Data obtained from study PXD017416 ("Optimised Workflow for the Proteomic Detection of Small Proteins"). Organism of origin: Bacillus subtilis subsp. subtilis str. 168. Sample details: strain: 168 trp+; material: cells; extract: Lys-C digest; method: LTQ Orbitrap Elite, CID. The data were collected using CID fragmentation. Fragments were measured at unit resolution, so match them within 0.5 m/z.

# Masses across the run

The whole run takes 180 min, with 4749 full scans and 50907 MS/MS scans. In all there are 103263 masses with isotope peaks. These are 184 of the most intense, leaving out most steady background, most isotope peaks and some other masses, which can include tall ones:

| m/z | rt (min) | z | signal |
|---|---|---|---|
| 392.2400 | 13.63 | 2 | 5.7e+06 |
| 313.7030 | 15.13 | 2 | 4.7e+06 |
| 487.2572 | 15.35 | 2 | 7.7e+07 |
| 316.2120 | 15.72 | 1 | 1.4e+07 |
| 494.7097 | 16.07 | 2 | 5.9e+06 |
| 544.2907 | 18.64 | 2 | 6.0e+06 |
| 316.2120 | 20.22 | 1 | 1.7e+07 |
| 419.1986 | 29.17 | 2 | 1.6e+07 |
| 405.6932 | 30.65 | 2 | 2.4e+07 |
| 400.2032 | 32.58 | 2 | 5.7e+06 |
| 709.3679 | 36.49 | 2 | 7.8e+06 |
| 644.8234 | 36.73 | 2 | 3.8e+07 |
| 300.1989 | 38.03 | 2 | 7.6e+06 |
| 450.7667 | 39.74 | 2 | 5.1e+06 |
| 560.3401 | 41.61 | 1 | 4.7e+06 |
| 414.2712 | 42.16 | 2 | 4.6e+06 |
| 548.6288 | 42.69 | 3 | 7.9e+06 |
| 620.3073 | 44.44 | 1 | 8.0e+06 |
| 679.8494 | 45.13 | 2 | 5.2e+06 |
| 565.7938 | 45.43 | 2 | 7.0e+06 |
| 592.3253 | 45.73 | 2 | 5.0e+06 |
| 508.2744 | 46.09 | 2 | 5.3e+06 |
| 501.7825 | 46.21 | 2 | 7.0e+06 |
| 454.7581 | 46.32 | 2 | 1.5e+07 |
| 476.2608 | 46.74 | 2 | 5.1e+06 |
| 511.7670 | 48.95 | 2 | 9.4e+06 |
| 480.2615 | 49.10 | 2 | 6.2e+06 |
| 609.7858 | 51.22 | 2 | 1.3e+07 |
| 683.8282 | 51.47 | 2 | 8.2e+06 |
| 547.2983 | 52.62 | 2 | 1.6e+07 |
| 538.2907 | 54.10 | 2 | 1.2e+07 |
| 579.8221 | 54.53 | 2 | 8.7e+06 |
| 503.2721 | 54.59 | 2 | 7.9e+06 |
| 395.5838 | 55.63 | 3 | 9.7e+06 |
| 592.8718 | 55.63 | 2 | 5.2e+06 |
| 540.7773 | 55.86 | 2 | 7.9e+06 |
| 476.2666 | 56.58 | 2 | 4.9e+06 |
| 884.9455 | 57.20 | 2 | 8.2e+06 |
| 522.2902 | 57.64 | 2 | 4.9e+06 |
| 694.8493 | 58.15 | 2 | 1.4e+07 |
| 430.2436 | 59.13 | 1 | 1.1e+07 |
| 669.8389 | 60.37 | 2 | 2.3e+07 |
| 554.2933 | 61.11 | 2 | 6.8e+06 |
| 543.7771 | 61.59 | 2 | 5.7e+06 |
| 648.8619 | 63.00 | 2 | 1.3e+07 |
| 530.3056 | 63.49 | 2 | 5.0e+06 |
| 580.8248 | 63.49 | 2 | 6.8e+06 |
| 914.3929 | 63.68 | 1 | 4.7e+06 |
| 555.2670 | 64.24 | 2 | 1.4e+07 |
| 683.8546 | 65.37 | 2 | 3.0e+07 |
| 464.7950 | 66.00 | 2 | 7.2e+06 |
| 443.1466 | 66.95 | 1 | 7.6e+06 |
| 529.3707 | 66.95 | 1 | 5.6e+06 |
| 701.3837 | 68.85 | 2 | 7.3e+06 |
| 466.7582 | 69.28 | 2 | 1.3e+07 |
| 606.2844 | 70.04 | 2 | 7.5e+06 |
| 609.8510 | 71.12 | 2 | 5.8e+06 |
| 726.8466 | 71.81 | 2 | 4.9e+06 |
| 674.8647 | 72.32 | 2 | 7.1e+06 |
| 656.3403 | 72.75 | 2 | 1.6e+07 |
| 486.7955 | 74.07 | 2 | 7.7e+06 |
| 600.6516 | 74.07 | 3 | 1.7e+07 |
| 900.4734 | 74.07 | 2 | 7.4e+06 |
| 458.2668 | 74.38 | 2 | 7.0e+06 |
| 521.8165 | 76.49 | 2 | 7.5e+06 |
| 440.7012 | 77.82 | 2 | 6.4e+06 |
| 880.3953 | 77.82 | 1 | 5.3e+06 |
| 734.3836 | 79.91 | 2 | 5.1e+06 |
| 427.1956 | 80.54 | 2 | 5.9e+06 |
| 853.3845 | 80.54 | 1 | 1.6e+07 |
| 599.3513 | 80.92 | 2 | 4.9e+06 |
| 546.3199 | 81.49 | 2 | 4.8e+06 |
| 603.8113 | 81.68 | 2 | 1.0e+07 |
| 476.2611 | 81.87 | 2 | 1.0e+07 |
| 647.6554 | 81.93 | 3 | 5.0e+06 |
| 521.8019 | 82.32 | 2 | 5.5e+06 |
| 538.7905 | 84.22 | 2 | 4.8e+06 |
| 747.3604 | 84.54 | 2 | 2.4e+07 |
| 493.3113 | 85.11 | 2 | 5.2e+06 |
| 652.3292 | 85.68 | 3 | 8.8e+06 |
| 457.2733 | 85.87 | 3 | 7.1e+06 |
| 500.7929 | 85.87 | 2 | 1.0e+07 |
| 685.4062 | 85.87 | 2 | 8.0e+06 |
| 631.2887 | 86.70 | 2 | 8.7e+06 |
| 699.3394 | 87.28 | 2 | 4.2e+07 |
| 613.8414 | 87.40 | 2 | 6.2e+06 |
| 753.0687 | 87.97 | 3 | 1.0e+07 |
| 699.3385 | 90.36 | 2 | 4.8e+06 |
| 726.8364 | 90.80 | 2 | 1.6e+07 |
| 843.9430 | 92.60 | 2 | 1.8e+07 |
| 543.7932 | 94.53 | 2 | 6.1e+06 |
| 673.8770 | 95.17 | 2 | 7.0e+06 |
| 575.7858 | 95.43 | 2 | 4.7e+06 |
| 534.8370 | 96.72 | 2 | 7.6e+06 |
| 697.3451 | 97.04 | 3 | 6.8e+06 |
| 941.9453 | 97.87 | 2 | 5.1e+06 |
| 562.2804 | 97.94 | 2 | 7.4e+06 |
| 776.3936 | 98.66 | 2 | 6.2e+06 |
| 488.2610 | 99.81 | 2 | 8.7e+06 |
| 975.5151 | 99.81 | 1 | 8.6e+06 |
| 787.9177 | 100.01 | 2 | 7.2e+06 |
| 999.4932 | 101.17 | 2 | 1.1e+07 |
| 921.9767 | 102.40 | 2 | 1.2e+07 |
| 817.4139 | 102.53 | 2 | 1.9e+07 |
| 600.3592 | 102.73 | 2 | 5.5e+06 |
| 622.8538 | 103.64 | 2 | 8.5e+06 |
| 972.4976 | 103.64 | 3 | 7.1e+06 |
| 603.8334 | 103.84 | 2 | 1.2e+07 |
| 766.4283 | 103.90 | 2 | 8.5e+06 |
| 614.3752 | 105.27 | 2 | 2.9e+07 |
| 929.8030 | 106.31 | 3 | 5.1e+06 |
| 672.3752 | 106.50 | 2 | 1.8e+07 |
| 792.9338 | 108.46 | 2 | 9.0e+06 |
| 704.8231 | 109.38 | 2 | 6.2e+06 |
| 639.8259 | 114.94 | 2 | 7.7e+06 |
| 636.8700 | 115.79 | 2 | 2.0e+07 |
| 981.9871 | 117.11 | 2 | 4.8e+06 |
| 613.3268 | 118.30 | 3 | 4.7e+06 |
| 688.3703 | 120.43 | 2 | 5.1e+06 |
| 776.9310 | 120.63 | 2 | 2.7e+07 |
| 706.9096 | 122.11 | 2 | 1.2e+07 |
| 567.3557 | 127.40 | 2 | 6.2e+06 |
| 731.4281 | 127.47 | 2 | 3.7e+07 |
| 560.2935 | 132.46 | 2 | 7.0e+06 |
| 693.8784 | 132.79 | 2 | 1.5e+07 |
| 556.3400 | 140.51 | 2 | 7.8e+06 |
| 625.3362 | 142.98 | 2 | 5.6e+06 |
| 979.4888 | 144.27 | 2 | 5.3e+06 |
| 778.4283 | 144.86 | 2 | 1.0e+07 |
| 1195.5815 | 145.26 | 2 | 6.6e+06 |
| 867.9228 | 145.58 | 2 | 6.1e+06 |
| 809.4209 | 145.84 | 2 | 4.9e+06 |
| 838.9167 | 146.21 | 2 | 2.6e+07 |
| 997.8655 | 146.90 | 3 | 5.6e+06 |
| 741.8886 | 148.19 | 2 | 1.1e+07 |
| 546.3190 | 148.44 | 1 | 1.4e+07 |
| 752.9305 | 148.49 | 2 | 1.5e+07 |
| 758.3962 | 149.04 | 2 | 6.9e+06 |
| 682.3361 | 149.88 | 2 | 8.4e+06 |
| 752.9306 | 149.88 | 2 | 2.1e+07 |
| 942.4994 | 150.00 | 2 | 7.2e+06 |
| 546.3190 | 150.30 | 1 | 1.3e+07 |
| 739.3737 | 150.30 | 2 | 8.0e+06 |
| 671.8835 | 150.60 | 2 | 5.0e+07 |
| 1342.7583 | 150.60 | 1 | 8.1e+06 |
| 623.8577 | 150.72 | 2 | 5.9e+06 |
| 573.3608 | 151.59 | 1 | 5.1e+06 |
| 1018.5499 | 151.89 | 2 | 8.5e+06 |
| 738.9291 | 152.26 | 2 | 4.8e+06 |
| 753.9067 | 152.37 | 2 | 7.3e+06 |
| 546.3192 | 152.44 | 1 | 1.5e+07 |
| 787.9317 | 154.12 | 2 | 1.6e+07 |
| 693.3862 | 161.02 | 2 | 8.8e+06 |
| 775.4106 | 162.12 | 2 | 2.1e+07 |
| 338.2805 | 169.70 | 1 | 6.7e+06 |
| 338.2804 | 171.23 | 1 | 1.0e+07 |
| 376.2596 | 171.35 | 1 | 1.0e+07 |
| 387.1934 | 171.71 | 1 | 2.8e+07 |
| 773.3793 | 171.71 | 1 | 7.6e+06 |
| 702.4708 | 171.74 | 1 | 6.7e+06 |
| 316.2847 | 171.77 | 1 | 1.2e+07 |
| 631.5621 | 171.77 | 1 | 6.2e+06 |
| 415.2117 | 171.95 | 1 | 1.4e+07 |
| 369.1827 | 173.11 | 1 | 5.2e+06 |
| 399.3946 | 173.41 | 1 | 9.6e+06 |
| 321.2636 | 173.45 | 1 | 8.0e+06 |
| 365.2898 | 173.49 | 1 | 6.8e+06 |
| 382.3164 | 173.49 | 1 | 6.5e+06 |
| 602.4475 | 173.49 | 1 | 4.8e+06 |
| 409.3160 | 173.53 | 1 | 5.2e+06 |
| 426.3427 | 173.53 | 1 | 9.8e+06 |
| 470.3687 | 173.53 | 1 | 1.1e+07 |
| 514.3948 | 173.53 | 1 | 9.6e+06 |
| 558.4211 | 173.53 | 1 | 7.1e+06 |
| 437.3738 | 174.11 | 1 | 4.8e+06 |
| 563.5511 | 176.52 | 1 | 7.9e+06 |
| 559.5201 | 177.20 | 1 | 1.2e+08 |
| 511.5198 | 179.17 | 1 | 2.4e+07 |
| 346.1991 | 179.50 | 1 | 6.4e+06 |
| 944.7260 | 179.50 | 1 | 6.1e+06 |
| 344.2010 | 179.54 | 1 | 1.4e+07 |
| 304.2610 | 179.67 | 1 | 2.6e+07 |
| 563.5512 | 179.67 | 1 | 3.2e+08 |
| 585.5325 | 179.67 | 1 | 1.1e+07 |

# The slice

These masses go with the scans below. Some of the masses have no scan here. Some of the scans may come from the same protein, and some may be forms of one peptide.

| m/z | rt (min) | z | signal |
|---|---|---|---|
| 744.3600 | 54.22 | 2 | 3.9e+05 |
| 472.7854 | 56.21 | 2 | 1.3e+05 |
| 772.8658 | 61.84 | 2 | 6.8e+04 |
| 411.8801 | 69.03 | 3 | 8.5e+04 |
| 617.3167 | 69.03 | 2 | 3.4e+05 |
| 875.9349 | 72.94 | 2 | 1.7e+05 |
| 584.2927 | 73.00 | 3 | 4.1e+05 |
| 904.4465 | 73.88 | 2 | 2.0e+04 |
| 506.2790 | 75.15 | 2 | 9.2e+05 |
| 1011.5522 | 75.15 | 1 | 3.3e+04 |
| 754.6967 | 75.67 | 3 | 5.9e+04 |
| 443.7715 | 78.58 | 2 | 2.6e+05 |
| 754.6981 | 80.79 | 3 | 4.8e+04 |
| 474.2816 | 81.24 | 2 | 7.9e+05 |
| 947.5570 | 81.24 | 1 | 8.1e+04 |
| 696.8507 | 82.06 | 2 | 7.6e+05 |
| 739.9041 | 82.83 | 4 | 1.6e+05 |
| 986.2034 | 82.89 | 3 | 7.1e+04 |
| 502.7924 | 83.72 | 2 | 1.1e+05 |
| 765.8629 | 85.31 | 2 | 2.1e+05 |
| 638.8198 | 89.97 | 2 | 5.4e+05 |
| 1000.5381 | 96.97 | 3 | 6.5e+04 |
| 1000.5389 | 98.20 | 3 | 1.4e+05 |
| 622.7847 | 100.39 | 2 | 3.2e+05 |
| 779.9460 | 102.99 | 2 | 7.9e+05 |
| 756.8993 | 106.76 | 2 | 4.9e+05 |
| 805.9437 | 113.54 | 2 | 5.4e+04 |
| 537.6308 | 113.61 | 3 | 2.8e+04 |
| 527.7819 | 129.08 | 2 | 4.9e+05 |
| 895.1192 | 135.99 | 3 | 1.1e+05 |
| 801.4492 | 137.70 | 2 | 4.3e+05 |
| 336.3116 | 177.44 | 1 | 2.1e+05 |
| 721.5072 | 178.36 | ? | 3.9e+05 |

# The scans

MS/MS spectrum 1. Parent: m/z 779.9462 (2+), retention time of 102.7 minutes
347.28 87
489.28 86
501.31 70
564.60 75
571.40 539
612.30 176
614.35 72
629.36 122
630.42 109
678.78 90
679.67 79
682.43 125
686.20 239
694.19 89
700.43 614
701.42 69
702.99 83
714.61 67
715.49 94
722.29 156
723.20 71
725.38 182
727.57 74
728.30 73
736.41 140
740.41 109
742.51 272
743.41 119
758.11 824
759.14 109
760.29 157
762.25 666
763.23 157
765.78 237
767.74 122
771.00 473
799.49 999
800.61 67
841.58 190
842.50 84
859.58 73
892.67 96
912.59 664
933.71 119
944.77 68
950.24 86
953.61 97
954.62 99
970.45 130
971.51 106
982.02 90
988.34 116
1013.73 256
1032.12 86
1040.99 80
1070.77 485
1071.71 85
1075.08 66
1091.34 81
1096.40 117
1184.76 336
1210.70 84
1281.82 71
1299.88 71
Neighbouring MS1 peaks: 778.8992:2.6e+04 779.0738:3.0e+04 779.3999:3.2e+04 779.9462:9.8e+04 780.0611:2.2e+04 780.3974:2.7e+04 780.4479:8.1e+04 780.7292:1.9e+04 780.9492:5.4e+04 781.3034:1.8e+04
Ions assigned:
- 799.49: y7
- 912.59: y8
- 700.43: y6
- 571.40: y5
- 1070.77: y10
- 771.00: p-H2O++
- 1184.76: y11
- 1013.73: y9
- 760.29: b8
- 970.45: b10-H2O
- 682.43: y6-H2O
- 629.36: b7-H2O
- 347.28: a4
- 489.28: b5
- 1071.71: y10 iso1
- 859.58: b9
- 1281.82: b13-H2O
- 1299.88: b13
- 701.42: y6 iso1
- 714.61: y14-H2O++
- 800.61: y7 iso1
Interpretation: LGGFNGTIVEPTILK [very strong]

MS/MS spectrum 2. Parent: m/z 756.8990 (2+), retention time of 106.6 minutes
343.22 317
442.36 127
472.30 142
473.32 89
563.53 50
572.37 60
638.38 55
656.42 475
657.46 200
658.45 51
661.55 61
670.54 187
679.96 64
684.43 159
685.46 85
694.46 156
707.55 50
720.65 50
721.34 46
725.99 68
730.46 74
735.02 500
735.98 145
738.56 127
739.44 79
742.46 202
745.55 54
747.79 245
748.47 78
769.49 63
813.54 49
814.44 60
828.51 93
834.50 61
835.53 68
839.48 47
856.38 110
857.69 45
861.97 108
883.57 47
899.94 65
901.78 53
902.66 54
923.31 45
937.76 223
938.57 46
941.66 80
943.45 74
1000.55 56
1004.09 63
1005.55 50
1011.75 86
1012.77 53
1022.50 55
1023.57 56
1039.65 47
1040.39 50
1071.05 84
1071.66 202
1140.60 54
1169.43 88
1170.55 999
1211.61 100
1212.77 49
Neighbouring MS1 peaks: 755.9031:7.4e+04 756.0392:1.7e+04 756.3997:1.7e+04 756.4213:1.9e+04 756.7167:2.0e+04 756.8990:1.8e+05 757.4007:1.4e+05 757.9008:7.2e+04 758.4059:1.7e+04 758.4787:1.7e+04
Ions assigned:
- 1170.55: b11
- 343.22: y3
- 747.79: p-H2O++
- 1071.66: b10
- 442.36: y4
- 828.51: y8
- 941.66: y9
- 943.45: b8
- 572.37: b5
- 814.44: b7
- 1000.55: b9
- 1140.60: y11
Interpretation: (+43.01)-TVEQAIEEGAVPVK [strong]

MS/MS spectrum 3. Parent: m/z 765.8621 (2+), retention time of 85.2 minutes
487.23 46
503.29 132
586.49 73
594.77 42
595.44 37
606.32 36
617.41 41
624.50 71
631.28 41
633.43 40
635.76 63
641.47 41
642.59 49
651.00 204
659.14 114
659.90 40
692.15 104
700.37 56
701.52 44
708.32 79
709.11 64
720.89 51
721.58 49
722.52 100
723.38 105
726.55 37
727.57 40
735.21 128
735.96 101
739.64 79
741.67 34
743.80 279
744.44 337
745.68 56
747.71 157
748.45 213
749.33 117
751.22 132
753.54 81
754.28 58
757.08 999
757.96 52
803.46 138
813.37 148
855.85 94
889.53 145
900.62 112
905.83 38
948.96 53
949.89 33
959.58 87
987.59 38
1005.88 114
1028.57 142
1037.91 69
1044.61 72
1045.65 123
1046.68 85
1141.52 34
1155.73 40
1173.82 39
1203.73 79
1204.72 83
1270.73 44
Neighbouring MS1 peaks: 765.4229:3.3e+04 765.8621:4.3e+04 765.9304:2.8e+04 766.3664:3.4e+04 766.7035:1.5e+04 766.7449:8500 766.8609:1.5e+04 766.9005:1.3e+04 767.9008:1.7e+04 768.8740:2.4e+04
Ions assigned:
- 757.08: p-H2O++
- 813.37: y7
- 1028.57: b9
- 503.29: y4
- 900.62: y8
- 1044.61: y10
- 700.37: b6-H2O
- 487.23: b3
- 1270.73: b11
- 631.28: b5
- 1155.73: y11-H2O
- 987.59: y9
- 1141.52: b10
Interpretation: (+43.01)-WQEGSSPNVLENK [strong]

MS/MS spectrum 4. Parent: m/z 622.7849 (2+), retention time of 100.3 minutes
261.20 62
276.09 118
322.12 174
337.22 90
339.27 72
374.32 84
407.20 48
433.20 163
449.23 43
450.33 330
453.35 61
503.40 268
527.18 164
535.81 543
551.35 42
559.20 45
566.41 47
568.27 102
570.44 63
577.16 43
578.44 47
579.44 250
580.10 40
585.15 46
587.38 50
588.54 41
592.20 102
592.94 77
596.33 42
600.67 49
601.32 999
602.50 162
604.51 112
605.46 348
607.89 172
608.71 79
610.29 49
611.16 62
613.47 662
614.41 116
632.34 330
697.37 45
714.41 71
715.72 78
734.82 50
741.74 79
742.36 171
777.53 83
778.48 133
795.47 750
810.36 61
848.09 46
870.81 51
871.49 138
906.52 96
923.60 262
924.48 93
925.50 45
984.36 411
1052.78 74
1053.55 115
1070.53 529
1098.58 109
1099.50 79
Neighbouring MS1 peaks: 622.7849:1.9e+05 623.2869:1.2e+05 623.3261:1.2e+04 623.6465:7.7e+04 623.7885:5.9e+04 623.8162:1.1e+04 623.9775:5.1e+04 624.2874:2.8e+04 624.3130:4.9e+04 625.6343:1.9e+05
Ions assigned:
- 795.47: y6
- 613.47: b4
- 535.81: y8++
- 1070.53: y8
- 984.36: b7
- 450.33: b3
- 632.34: y5
- 503.40: y4
- 923.60: y7
- 322.12: b2
- 742.36: b5
- 433.20: b3-NH3
- 871.49: b6
- 778.48: y6-NH3
- 614.41: b4 iso1
- 1053.55: y8-NH3
- 1098.58: b8
- 906.52: y7-NH3
- 924.48: y7 iso1
- 374.32: y3
- 777.53: y6-H2O
- 1099.50: b8 iso1
- 714.41: a5
- 261.20: y2
- 596.33: b4-NH3
Interpretation: (+43.01)-MFQYEELNK [strong]

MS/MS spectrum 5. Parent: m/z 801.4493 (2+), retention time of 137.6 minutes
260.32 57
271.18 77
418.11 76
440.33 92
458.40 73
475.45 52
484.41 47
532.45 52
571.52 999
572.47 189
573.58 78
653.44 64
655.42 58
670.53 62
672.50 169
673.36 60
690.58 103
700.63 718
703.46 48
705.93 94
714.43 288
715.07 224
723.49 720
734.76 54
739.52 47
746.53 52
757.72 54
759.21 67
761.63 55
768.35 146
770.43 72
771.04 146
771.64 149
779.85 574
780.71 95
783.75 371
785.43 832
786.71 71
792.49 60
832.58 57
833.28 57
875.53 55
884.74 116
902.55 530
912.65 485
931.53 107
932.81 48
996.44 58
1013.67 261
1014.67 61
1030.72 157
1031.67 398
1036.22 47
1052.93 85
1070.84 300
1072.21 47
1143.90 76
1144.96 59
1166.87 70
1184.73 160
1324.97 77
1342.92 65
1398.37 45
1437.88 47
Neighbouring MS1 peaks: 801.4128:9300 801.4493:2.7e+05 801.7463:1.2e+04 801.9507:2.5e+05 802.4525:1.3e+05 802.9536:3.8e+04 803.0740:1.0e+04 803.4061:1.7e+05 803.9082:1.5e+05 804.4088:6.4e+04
Compared with scan 1, this peptide measures about 43.01 Da heavier. The peaks in common include that scan's y5, y6, y8, y10 and y11. Moved by the same mass: that scan's b5 to 532.45, b9 to 902.55, b13 to 1342.92.
Ions assigned:
- 571.52: y5
- 785.43: b8-H2O
- 723.49: y14++
- 700.63: y6
- 902.55: b9
- 912.65: y8
- 1031.67: b10
- 1070.84: y10
- 714.43: y14-H2O++
- 1013.67: y9 or b10-H2O
- 672.50: b7-H2O
- 1184.73: y11
- 884.74: b9-H2O
- 690.58: b7
- 271.18: b3
- 1324.97: b13-H2O
- 1166.87: y11-H2O
- 1342.92: b13
- 260.32: y2
- 532.45: b5
- 1437.88: b14-H2O
Interpretation: (+43.01)-LGGFNGTIVEPTILK [strong]

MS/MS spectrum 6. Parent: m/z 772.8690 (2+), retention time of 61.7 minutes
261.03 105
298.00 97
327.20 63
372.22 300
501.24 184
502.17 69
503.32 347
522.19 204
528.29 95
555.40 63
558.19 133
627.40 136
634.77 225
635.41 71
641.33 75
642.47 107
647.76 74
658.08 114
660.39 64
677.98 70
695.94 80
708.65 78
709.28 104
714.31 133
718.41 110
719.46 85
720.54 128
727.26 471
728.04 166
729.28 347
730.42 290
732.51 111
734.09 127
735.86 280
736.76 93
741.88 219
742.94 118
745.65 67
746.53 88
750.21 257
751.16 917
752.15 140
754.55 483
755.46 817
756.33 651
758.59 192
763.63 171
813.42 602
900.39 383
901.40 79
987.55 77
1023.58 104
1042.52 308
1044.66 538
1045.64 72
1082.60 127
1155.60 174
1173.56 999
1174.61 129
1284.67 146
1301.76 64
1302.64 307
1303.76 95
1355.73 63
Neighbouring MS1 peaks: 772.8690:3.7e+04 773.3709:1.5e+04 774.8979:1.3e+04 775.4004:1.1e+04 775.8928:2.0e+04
Against scan 3, the neutral mass is about 14.01 Da heavier. The peaks in common include scan 3's y4, y7, y8, y9 and y10. Shifted by that mass: scan 3's b3 to 501.24, b9 to 1042.52, b10 to 1155.60.
Ions assigned:
- 1173.56: y11
- 813.42: y7
- 1044.66: y10
- 900.39: y8
- 503.32: y4
- 1042.52: b9
- 372.22: b2
- 501.24: b3
- 1155.60: b10
- 1284.67: b11 or y12-NH3
- 627.40: b5-H2O
- 558.19: b4
- 714.31: b6-H2O
- 1174.61: y11 iso1
- 642.47: y12-H2O++
- 901.40: y8 iso1
- 987.55: y9
- 1045.64: y10 iso1
- 502.17: b3 iso1
- 1301.76: y12
Interpretation: (+57.02)-WQEGSSPNVLENK [strong]

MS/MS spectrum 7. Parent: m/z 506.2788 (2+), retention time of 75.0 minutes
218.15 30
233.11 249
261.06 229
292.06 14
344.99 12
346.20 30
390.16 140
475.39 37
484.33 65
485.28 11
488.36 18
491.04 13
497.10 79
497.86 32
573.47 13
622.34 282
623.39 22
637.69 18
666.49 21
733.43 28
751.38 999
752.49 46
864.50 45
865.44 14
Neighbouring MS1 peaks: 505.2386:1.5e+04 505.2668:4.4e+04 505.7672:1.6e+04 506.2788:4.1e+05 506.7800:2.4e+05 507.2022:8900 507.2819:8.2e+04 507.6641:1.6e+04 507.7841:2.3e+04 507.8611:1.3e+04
Ions assigned:
- 751.38: y6
- 622.34: y5
- 233.11: a2
- 261.06: b2
- 390.16: b3
- 752.49: y6 iso1
- 864.50: y7
- 218.15: y2
- 346.20: y3
- 733.43: y6-H2O
- 623.39: y5 iso1
- 666.49: b5
Interpretation: FLELYQAK [very strong]

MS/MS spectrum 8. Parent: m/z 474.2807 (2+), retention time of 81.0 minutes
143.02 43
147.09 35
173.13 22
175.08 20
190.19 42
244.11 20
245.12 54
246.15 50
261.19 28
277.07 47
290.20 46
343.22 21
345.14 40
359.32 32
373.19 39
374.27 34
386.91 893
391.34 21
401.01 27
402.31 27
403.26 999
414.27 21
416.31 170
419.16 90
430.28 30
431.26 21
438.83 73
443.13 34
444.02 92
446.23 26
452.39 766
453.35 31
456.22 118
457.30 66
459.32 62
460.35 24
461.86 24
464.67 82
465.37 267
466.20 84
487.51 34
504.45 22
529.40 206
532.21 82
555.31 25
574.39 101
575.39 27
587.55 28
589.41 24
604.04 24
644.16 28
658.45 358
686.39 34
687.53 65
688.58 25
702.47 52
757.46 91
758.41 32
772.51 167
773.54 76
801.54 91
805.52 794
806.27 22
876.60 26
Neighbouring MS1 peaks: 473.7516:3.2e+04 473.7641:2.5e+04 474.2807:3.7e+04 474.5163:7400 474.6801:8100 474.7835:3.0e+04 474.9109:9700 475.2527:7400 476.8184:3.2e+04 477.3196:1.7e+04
Ions assigned:
- 403.26: y7++
- 805.52: y7
- 658.45: y6
- 465.37: p-H2O++
- 529.40: y5
- 416.31: y4
- 801.54: b8
- 419.16: b4
- 532.21: b5
- 438.83: y8++
- 702.47: b7
- 290.20: b3
- 143.02: b2
- 147.09: y1
- 359.32: y3
- 876.60: y8
- 589.41: b6
Interpretation: AAFEIGLVK [very strong]

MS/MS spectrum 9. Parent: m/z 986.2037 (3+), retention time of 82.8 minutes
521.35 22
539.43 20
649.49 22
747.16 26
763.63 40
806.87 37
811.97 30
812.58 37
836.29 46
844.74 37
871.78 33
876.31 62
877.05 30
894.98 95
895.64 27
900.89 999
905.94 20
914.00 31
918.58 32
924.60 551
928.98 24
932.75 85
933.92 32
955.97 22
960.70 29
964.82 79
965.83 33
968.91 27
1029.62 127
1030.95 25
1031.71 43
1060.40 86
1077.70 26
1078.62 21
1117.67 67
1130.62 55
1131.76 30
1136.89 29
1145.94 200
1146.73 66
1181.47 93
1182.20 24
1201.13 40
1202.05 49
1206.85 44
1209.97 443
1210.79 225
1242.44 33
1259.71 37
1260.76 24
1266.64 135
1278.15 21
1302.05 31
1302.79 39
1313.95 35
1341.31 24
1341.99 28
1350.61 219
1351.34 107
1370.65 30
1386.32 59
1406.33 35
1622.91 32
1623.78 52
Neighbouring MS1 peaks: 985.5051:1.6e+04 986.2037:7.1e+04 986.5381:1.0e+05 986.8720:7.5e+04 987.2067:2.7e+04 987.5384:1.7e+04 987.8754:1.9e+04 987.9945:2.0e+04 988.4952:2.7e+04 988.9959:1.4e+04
Ions assigned:
- 900.89: y27+++
- 924.60: y28+++
- 1209.97: y24++
- 1350.61: y27++
- 1145.94: y22++
- 1266.64: y25++
- 1029.62: y10
- 894.98: y27-NH3+++ or y27-H2O+++
- 1181.47: y23++
- 1060.40: y20++
- 932.75: y17++ or y9
- 1130.62: y11
- 1031.71: y19++
- 1259.71: y12
- 1313.95: b27++
- 1622.91: y15
- 811.97: y15++
- 1131.76: y11 iso1
- 895.64: b11
- 1260.76: y12 iso1
- 521.35: b6-H2O
- 539.43: b6
Interpretation: SVAPALGAGNGVVLKPHEETPIC(+57.02)GGTLIAK [very strong]

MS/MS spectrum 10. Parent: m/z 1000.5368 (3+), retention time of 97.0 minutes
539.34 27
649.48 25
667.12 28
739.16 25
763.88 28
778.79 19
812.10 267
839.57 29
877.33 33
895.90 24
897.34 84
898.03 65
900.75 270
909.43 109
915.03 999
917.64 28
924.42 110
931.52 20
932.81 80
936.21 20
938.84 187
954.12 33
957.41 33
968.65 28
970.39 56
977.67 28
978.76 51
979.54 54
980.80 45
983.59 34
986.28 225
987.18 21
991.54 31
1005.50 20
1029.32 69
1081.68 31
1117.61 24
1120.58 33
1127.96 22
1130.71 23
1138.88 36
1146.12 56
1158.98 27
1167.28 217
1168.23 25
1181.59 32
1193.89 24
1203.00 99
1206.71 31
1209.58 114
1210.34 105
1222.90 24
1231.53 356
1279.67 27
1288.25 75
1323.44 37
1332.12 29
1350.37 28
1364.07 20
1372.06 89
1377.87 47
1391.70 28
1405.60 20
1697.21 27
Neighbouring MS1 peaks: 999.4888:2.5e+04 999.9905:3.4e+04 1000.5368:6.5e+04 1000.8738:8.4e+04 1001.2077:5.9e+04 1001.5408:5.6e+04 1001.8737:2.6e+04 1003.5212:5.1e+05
Compared with scan 9, this peptide measures about 43.00 Da heavier. The peaks in common include that scan's b6, y11 and y15++. Shifted by that mass, divided by the ion's charge: scan 9's y20++ to 1081.68, y22++ to 1167.28, y23++ to 1203.00, y24++ to 1231.53, y27++ to 1372.06.
Ions assigned:
- 915.03: y27+++
- 1231.53: y24++
- 812.10: y15++
- 986.28: b20++
- 1167.28: y22++
- 938.84: y28+++
- 1203.00: y23++
- 1372.06: y27++
- 897.34: y16++
- 932.81: y9 or y28-H2O+++
- 1377.87: b15
- 1323.44: y26++
- 1138.88: y21++
- 954.12: y17++
- 1206.71: b14
- 1081.68: y20++
- 1391.70: b28++
- 539.34: b6
- 649.48: b8-H2O
- 1130.71: y11
Interpretation: SVAPALGAGNGVVLK(+43.01)PHEETPIC(+57.02)GGTLIAK [strong]

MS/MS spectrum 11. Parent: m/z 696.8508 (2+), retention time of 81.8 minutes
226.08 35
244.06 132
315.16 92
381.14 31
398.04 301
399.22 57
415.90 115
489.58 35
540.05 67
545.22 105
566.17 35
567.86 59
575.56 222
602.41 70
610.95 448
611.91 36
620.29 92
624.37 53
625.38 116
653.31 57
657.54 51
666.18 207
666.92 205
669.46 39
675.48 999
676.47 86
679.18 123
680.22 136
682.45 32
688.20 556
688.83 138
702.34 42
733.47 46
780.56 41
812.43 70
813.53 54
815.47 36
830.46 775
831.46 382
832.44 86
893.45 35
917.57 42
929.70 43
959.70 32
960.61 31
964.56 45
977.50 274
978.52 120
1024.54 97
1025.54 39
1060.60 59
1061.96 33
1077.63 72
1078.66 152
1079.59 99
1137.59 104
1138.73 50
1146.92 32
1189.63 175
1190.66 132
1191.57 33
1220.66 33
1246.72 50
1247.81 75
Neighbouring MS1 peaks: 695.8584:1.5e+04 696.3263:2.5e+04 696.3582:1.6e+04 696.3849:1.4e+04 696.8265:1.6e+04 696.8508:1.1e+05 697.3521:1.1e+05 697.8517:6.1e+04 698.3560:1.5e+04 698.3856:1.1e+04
Ions assigned:
- 830.46: y7
- 688.20: p-H2O++
- 610.95: y11++
- 831.46: y7 iso1
- 398.04: b4-H2O
- 977.50: y8
- 575.56: y10++
- 1189.63: b10
- 1078.66: y9
- 688.83: p-NH3++
- 1190.66: b10 iso1
- 244.06: b2
- 978.52: y8 iso1
- 415.90: y7++
- 545.22: b5-H2O
- 1079.59: y9 iso1
- 620.29: y5
- 315.16: b3 or y3-H2O
- 812.43: y7-H2O
- 399.22: b4-H2O iso1
- 733.47: y6
- 226.08: b2-H2O
- 1220.66: y11
Interpretation: (+43.01)-EAATFPIRMEGK [strong]

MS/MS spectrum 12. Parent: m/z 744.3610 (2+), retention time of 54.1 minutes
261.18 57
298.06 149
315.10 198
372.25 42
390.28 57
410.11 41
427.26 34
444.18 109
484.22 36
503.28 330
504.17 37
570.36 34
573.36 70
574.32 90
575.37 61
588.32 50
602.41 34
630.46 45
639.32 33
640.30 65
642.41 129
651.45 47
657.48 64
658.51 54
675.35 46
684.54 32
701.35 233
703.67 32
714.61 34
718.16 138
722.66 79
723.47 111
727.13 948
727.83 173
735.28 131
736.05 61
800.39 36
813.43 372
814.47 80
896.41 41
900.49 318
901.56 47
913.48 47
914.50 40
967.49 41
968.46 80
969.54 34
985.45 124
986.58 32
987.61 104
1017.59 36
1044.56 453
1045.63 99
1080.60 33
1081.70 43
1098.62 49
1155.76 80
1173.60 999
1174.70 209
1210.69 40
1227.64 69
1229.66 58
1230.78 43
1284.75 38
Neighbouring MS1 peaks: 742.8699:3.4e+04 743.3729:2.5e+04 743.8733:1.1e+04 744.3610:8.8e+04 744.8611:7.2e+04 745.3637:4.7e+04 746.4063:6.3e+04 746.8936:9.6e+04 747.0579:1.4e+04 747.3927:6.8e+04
Relative to scan 6, this peptide measures about 57.02 Da lighter. Shared peaks include that scan's y4, y7, y8, y9, y10 and y11. Moved by the same mass: that scan's b2 to 315.10, b3 to 444.18, b9 to 985.45, b10 to 1098.62.
Ions assigned:
- 1173.60: y11
- 1044.56: y10
- 813.43: y7
- 503.28: y4
- 900.49: y8
- 1174.70: y11 iso1
- 315.10: b2
- 298.06: b2-NH3
- 735.28: p-H2O++
- 642.41: y12-H2O++
- 985.45: b9
- 444.18: b3
- 987.61: y9
- 1045.63: y10 iso1
- 968.46: b9-NH3
- 814.47: y7 iso1
- 1227.64: b11
- 261.18: y2
- 390.28: y3
- 588.32: b5
- 1098.62: b10
- 901.56: y8 iso1
- 651.45: y12++
- 675.35: b6
- 372.25: y3-H2O
- 967.49: b9-H2O
- 504.17: y4 iso1
- 484.22: b4-NH3
- 602.41: y5
- 570.36: b5-H2O
- 427.26: b3-NH3
- 1080.60: b10-H2O
- 986.58: b9 iso1
Interpretation: WQEGSSPNVLENK [very strong]

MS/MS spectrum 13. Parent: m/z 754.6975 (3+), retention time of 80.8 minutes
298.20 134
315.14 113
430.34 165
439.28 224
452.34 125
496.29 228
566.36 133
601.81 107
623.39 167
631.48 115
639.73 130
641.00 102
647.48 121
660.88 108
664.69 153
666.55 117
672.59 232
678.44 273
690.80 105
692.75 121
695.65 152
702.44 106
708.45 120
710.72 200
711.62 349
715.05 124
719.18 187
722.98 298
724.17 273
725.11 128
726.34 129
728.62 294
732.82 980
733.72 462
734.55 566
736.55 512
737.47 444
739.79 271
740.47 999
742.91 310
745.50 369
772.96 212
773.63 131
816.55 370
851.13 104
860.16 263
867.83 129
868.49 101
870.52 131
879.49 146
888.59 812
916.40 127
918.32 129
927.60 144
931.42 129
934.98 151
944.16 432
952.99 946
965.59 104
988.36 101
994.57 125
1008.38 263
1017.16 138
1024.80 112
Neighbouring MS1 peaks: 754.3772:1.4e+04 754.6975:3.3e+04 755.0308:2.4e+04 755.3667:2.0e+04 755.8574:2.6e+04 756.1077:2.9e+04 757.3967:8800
Ions assigned:
- 952.99: y17++
- 888.59: y16++
- 944.16: b16++
- 816.55: y14++
- 860.16: y15++
- 772.96: y13++
- 1017.16: y18++
- 994.57: b17++
- 692.75: b12++
Interpretation: (+43.01)-WQEGSSPNVLENKNPYTQK [strong]

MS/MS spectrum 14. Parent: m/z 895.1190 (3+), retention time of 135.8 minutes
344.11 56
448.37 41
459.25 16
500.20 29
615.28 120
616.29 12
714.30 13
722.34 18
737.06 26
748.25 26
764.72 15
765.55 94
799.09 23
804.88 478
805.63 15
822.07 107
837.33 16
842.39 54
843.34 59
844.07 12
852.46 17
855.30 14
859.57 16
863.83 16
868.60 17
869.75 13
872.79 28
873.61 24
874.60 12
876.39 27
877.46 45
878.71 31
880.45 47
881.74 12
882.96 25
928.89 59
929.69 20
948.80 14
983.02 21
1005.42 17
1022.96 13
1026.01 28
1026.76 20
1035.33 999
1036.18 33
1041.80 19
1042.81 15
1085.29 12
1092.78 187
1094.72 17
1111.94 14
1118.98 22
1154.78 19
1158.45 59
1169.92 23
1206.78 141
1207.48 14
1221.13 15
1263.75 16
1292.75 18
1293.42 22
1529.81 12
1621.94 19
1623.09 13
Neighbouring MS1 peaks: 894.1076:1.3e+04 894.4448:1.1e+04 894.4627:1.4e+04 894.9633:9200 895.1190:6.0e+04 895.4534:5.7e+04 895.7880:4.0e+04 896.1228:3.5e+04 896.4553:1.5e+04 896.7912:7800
Ions assigned:
- 1035.33: y19++ or y9
- 804.88: y22+++
- 1092.78: y20++
- 1206.78: y22++
- 615.28: b6
- 822.07: y15++
- 765.55: y14++
- 1158.45: y21++
- 928.89: y17++
- 843.34: y23+++
- 448.37: y4
- 878.71: y16++
- 500.20: b5
- 1026.01: y19-H2O++
- 737.06: y13++
- 616.29: b6 iso1
Interpretation: VGDPMDPDTIIGPLINSRQTDGLMK [very strong]

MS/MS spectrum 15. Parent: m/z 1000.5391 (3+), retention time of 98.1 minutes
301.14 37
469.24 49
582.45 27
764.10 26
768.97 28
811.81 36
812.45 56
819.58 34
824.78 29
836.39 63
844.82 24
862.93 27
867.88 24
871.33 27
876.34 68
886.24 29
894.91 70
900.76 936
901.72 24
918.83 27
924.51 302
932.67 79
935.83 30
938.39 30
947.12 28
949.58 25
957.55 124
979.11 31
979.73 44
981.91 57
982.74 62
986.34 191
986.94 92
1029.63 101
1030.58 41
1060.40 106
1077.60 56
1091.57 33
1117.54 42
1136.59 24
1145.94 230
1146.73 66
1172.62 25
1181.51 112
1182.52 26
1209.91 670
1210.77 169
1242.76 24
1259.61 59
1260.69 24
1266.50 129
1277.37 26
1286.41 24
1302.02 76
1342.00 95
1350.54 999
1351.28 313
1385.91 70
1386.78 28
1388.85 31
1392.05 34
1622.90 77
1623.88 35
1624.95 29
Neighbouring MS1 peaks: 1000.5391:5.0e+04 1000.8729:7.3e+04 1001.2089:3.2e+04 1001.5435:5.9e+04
Relative to scan 9, this peptide measures about 43.01 Da heavier. Shared peaks include that scan's y20++, y22++, y23++, y24++, y25++, y27++, y27+++ and y28+++. Shifted by that mass: that scan's b6 to 582.45, b11 to 938.39.
Ions assigned:
- 1350.54: y27++
- 900.76: y27+++
- 1209.91: y24++
- 924.51: y28+++
- 1145.94: y22++
- 986.34: b20++
- 1266.50: y25++
- 957.55: y29+++
- 1181.51: y23++
- 1060.40: y20++
- 1029.63: y10
- 1622.90: y15
- 1302.02: y26++
- 1385.91: y28++
- 1259.61: y12
- 469.24: b5
- 1030.58: y10 iso1
- 301.14: b3
- 1623.88: y15 iso1
- 1392.05: b28++
- 819.58: y8
- 1388.85: y13
- 938.39: b11
- 935.83: b19++
- 582.45: b6
- 1136.59: b13
- 1242.76: y12-NH3
- 1260.69: y12 iso1
Interpretation: (+43.01)-SVAPALGAGNGVVLKPHEETPIC(+57.02)GGTLIAK [strong]

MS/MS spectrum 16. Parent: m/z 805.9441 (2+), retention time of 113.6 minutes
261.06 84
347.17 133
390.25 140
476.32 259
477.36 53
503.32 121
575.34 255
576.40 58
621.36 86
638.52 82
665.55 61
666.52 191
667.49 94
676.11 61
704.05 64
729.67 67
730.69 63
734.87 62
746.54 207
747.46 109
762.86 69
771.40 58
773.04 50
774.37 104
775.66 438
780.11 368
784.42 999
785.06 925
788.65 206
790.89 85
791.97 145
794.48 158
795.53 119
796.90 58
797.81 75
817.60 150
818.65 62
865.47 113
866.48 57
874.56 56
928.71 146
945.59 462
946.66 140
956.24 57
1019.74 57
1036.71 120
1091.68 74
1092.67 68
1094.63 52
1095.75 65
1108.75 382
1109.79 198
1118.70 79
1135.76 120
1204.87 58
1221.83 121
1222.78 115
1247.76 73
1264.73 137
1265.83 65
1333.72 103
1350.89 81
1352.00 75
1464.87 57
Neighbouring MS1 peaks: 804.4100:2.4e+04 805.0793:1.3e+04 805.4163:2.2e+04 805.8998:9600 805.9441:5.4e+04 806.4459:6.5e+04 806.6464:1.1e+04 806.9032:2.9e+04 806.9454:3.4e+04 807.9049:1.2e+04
Relative to scan 7, the neutral mass is about 599.33 Da heavier. The peaks in common include that scan's b2, b3 and b5. Moved by the same mass: that scan's y2 to 817.60 (y7 here), y3 to 945.59 (y8 here), y5 to 1221.83 (y10 here), y6 to 1350.89 (y11 here).
Ions assigned:
- 945.59: y8
- 1108.75: y9
- 476.32: y4
- 575.34: y5
- 746.54: y6
- 1109.79: y9 iso1
- 666.52: b5
- 794.48: b6
- 817.60: y7
- 928.71: y8-NH3
- 390.25: b3
- 946.66: y8 iso1
- 1264.73: b10
- 347.17: y3
- 1221.83: y10
- 503.32: b4
- 1135.76: b9
- 1036.71: b8
- 1222.78: y10 iso1
- 865.47: b7
- 747.46: y6 iso1
- 1333.72: b11-H2O or y11-NH3
- 667.49: b5 iso1
- 261.06: b2
- 638.52: a5
- 1350.89: y11
- 1118.70: b9-NH3
- 1352.00: y11 iso1
- 1091.68: y9-NH3
- 1247.76: b10-NH3
- 1265.83: b10 iso1
- 818.65: y7 iso1
- 676.11: y11++
- 576.40: y5 iso1
- 1204.87: y10-NH3
- 1019.74: b8-NH3
- 866.48: b7 iso1
- 1464.87: b12
- 477.36: y4 iso1
Interpretation: FLELYQAK(+43.01)VESLK [strong]

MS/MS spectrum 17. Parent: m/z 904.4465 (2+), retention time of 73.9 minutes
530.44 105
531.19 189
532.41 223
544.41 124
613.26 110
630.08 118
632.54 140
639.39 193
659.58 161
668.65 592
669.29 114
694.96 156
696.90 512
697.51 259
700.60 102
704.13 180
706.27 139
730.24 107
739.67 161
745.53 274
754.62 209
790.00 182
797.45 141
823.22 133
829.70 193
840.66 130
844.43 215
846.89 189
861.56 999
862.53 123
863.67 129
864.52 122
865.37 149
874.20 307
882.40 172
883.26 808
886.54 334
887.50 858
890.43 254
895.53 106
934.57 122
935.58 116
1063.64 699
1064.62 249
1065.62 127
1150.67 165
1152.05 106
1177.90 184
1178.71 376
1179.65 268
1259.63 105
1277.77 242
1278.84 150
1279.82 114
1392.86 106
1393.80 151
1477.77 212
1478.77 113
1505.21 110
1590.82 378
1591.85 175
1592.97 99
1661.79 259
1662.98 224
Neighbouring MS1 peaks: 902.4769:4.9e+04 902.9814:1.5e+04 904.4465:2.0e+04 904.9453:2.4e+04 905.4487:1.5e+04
Ions assigned:
- 1063.64: y10
- 668.65: b12++
- 696.90: y13++
- 1590.82: b15
- 1178.71: y11
- 1179.65: y11 iso1
- 1661.79: b16
- 1064.62: y10 iso1
- 1277.77: y12
- 1662.98: b16 iso1
- 532.41: y10++
- 1477.77: b14
- 754.62: y14++
- 639.39: y12++
- 531.19: b5
- 790.00: y15++
- 1591.85: b15 iso1
- 1278.84: y12 iso1
- 840.66: y16++
- 863.67: y8
- 544.41: y6
- 934.57: y9
- 1478.77: b14 iso1
- 1392.86: y13
- 895.53: p-H2O++
- 700.60: y7
Interpretation: (+57.02)-ATADDVDEAYRAAALAK [strong]

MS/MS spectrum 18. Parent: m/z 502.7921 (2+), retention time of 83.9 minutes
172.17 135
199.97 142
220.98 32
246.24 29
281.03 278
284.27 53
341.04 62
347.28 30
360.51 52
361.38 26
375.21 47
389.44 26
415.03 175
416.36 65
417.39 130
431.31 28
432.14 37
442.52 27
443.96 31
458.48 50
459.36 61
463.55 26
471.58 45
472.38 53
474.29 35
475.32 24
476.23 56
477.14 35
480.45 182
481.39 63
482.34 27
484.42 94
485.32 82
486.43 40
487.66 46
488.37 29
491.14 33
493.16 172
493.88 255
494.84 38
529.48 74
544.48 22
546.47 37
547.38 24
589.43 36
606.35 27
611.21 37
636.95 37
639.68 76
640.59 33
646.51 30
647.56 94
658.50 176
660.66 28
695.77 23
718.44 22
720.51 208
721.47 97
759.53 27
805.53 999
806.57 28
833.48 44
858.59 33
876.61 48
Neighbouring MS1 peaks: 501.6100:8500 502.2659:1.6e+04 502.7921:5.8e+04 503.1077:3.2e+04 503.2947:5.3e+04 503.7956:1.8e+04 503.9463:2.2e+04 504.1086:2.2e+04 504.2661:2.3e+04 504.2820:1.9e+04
Relative to scan 8, this peptide measures about 57.02 Da heavier. Recurring here: that scan's y4, y5, y6, y7 and y8. Moved by the same mass: scan 8's b3 to 347.28, b4 to 476.23, b5 to 589.43, b6 to 646.51, b7 to 759.53.
Ions assigned:
- 805.53: y7
- 493.88: p-H2O++
- 658.50: y6
- 172.17: a2
- 529.48: y5
- 416.36: y4
- 476.23: b4
- 876.61: y8
- 589.43: b5
- 347.28: b3
- 646.51: b6
- 246.24: y2
- 806.57: y7 iso1
- 759.53: b7
Interpretation: (+57.02)-AAFEIGLVK [moderate]

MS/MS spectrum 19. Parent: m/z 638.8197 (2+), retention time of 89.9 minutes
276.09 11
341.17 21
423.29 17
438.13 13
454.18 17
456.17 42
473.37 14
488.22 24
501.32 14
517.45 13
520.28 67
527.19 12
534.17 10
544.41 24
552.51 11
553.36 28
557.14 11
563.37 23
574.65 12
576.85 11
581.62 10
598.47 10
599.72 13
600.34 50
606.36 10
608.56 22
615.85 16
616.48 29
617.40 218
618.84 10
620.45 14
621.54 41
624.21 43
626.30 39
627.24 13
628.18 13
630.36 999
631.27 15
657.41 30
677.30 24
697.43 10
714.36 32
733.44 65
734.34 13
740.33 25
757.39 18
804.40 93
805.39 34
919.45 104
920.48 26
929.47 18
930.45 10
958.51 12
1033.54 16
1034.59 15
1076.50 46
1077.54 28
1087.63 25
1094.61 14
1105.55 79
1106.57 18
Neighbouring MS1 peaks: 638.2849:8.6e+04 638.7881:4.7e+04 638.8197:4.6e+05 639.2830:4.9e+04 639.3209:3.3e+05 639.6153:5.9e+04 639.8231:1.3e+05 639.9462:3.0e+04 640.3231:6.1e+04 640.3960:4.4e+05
Ions assigned:
- 617.40: y5-NH3
- 919.45: y8
- 804.40: y7
- 1105.55: y9
- 520.28: y4
- 733.44: y6
- 456.17: b3-NH3
- 626.30: b5-NH3
- 805.39: y7 iso1
- 553.36: y9++
- 920.48: y8 iso1
- 740.33: b6-NH3
- 1087.63: y9-H2O
- 341.17: b2-NH3
- 1106.57: y9 iso1
- 627.24: b5-NH3 iso1
- 734.34: y6 iso1
Interpretation: (+43.01)-KWDAVNPFEK [strong]

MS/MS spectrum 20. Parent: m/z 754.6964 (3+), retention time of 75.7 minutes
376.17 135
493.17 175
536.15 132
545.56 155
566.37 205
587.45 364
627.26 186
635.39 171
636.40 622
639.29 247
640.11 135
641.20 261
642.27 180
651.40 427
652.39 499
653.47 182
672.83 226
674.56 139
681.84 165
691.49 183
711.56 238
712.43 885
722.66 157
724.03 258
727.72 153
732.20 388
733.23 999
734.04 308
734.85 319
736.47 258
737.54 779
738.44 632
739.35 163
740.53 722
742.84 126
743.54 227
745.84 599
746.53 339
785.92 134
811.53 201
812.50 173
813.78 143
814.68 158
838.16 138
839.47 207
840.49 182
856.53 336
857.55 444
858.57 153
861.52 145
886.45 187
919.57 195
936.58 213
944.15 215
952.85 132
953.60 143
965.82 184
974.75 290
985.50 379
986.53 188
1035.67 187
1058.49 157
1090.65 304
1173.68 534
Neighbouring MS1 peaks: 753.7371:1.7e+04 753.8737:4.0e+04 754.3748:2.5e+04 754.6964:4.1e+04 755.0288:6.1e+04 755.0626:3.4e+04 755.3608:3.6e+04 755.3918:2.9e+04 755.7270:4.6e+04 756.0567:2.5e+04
Ions assigned:
- 636.40: y5
- 745.84: y12++
- 985.50: b9
- 974.75: y17++
- 639.29: y10++
- 944.15: b16++
- 986.53: b9 iso1
- 1035.67: y8
- 886.45: b8
- 493.17: b9++
- 1058.49: b18++
- 813.78: b14++
- 838.16: y14++
- 376.17: y3
Interpretation: WQEGSSPNVLENK(+43.01)NPYTQK [strong]

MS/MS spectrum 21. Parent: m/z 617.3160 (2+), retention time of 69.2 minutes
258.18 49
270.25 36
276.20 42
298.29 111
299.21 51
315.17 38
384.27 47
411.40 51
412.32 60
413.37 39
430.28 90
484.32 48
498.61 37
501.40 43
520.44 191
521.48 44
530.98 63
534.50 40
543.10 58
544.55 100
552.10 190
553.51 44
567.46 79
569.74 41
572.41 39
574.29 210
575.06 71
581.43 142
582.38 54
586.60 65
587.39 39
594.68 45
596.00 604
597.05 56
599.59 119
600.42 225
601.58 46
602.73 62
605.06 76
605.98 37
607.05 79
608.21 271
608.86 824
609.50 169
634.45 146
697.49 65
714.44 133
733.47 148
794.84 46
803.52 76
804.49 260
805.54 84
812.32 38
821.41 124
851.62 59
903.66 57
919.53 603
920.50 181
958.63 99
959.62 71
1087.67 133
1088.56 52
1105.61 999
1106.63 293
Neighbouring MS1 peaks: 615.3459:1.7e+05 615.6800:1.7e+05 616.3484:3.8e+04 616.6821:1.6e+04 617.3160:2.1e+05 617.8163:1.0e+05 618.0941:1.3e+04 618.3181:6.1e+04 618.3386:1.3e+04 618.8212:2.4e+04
Compared with scan 19, the neutral mass is about 43.01 Da lighter. Shared peaks include that scan's y4, y6, y7, y8, y9 and y9++.
Ions assigned:
- 1105.61: y9
- 919.53: y8
- 1106.63: y9 iso1
- 608.21: p-H2O++
- 804.49: y7
- 600.42: b5
- 520.44: y4
- 920.50: y8 iso1
- 733.47: y6
- 634.45: y5
- 714.44: b6
- 1087.67: b9
- 298.29: b2-NH3
- 544.55: b9++ or y9-H2O++
- 958.63: b8
- 430.28: b3
- 805.54: y7 iso1
- 959.62: b8 iso1
- 697.49: b6-NH3
- 412.32: b3-H2O
- 258.18: y2-H2O
- 484.32: b4-NH3
- 601.58: b5 iso1
- 553.51: y9++
- 521.48: y4 iso1
- 501.40: b4
- 276.20: y2
- 572.41: a5
- 315.17: b2
Interpretation: KWDAVNPFEK [very strong]

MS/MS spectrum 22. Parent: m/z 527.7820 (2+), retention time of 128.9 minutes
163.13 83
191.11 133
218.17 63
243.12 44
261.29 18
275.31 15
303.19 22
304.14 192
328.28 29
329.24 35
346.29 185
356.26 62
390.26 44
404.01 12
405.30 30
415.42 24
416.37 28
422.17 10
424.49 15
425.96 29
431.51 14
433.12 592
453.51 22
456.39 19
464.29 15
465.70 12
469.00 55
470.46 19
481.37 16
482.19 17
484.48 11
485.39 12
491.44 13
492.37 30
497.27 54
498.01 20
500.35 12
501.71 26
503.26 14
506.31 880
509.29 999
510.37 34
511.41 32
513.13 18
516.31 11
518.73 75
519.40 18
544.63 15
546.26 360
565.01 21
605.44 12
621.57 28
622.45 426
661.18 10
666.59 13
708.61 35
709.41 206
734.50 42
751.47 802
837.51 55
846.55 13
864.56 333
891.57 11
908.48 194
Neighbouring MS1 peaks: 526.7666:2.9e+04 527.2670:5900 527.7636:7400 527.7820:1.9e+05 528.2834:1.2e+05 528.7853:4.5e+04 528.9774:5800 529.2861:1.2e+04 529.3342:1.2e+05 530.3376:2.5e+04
Relative to scan 7, the neutral mass is about 43.01 Da heavier. Shared peaks include that scan's y2, y3, y5, y6 and y7. Moved by the same mass: that scan's b2 to 304.14, b3 to 433.12, b5 to 709.41.
Ions assigned:
- 509.29: y4
- 751.47: y6
- 433.12: b3
- 622.45: y5
- 546.26: b4
- 864.56: y7
- 709.41: b5
- 908.48: b7
- 304.14: b2
- 346.29: y3
- 191.11: b1
- 163.13: a1
- 218.17: y2
- 837.51: b6
- 734.50: y6-NH3
- 329.24: y3-NH3
- 510.37: y4 iso1
- 492.37: y4-NH3
- 405.30: a3
- 328.28: y3-H2O
Interpretation: (+43.01)-FLELYQAK [strong]

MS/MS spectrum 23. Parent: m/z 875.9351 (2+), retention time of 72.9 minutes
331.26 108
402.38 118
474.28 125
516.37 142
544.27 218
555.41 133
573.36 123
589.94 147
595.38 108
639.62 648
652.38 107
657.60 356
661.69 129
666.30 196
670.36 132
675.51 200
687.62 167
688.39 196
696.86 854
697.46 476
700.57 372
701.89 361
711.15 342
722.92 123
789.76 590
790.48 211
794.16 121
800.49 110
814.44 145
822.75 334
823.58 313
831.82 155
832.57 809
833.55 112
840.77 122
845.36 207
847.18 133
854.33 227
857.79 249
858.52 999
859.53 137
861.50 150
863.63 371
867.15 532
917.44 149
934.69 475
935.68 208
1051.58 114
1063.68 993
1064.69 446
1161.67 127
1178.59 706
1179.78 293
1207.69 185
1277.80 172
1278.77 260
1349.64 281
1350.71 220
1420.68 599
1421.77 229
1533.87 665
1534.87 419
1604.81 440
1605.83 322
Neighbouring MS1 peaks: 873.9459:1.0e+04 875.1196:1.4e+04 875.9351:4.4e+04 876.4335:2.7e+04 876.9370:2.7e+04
Compared with scan 17, this peptide measures about 57.02 Da lighter. The peaks in common include that scan's y8, y9, y10, y11, y12, y12++, y13++ and y16++. Moved by the same mass: scan 17's b5 to 474.28, b14 to 1420.68, b15 to 1533.87, b16 to 1604.81.
Ions assigned:
- 1063.68: y10
- 696.86: y13++
- 1178.59: y11
- 1533.87: b15
- 639.62: y12++
- 1420.68: b14
- 867.15: p-H2O++
- 934.69: y9
- 1064.69: y10 iso1
- 1604.81: b16
- 1534.87: b15 iso1
- 700.57: y7
- 863.63: y8
- 711.15: b14++
- 1605.83: b16 iso1
- 1179.78: y11 iso1
- 1349.64: b13
- 1278.77: b12
- 1421.77: b14 iso1
- 1350.71: b13 iso1
- 935.68: y9 iso1
- 675.51: b13++
- 688.39: b7
- 1207.69: b11
- 1277.80: y12
- 589.94: y11++
- 555.41: b6-H2O
- 670.36: b7-H2O
- 1161.67: y11-NH3
- 474.28: b5
- 573.36: b6
- 840.77: y16++
- 402.38: y4
- 1051.58: b10
- 331.26: y3 or a4
Interpretation: ATADDVDEAYRAAALAK [very strong]

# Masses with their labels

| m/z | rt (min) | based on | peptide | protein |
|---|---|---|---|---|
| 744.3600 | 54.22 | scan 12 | WQEGSSPNVLENK | yfmT |
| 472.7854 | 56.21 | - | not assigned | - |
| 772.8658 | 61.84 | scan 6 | (+57.02)-WQEGSSPNVLENK | yfmT |
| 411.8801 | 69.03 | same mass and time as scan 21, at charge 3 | KWDAVNPFEK | yfmT |
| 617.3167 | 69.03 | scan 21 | KWDAVNPFEK | yfmT |
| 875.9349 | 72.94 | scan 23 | ATADDVDEAYRAAALAK | yfmT |
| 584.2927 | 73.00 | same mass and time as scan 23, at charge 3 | ATADDVDEAYRAAALAK | yfmT |
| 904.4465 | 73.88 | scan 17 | (+57.02)-ATADDVDEAYRAAALAK | yfmT |
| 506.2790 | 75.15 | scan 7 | FLELYQAK | yfmT |
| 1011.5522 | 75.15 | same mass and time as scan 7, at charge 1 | FLELYQAK | yfmT |
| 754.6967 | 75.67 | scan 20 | WQEGSSPNVLENK(+43.01)NPYTQK | yfmT |
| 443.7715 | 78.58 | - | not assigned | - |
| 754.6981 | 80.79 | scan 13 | (+43.01)-WQEGSSPNVLENKNPYTQK | yfmT |
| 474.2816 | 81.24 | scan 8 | AAFEIGLVK | yfmT |
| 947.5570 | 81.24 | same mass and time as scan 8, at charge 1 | AAFEIGLVK | yfmT |
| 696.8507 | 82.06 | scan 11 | (+43.01)-EAATFPIRMEGK | yfmT |
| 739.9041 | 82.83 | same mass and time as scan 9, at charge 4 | SVAPALGAGNGVVLKPHEETPIC(+57.02)GGTLIAK | yfmT |
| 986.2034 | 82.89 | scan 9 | SVAPALGAGNGVVLKPHEETPIC(+57.02)GGTLIAK | yfmT |
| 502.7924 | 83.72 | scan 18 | (+57.02)-AAFEIGLVK (uncertain) | yfmT, if the peptide is right |
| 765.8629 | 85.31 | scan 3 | (+43.01)-WQEGSSPNVLENK | yfmT |
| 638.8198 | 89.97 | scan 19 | (+43.01)-KWDAVNPFEK | yfmT |
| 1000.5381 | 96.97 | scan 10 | SVAPALGAGNGVVLK(+43.01)PHEETPIC(+57.02)GGTLIAK | yfmT |
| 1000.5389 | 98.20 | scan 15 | (+43.01)-SVAPALGAGNGVVLKPHEETPIC(+57.02)GGTLIAK | yfmT |
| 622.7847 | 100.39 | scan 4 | (+43.01)-MFQYEELNK | yfmT |
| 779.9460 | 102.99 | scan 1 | LGGFNGTIVEPTILK | yfmT |
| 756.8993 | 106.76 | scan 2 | (+43.01)-TVEQAIEEGAVPVK | yfmT |
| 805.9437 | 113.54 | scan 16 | FLELYQAK(+43.01)VESLK | yfmT |
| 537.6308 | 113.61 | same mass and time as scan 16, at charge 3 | FLELYQAK(+43.01)VESLK | yfmT |
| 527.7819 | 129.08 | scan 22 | (+43.01)-FLELYQAK | yfmT |
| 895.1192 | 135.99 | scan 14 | VGDPMDPDTIIGPLINSRQTDGLMK | yfmT |
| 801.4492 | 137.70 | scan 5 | (+43.01)-LGGFNGTIVEPTILK | yfmT |
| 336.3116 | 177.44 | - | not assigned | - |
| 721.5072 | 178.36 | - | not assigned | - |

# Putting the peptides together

- Scans 1, 2, 3, 4, 5, 6, 7, 8, 9, 10, 11, 12, 13, 14, 15, 16, 17, 19, 20, 21, 22 and 23: 13 peptides of Benzaldehyde dehydrogenase YfmT (yfmT, O06478). These scans cover residues 1-9, 16-34, 42-58, 60-69, 102-110, 115-126, 163-192 and 303-369 of its 485 residues. Scan 18 may belong here too.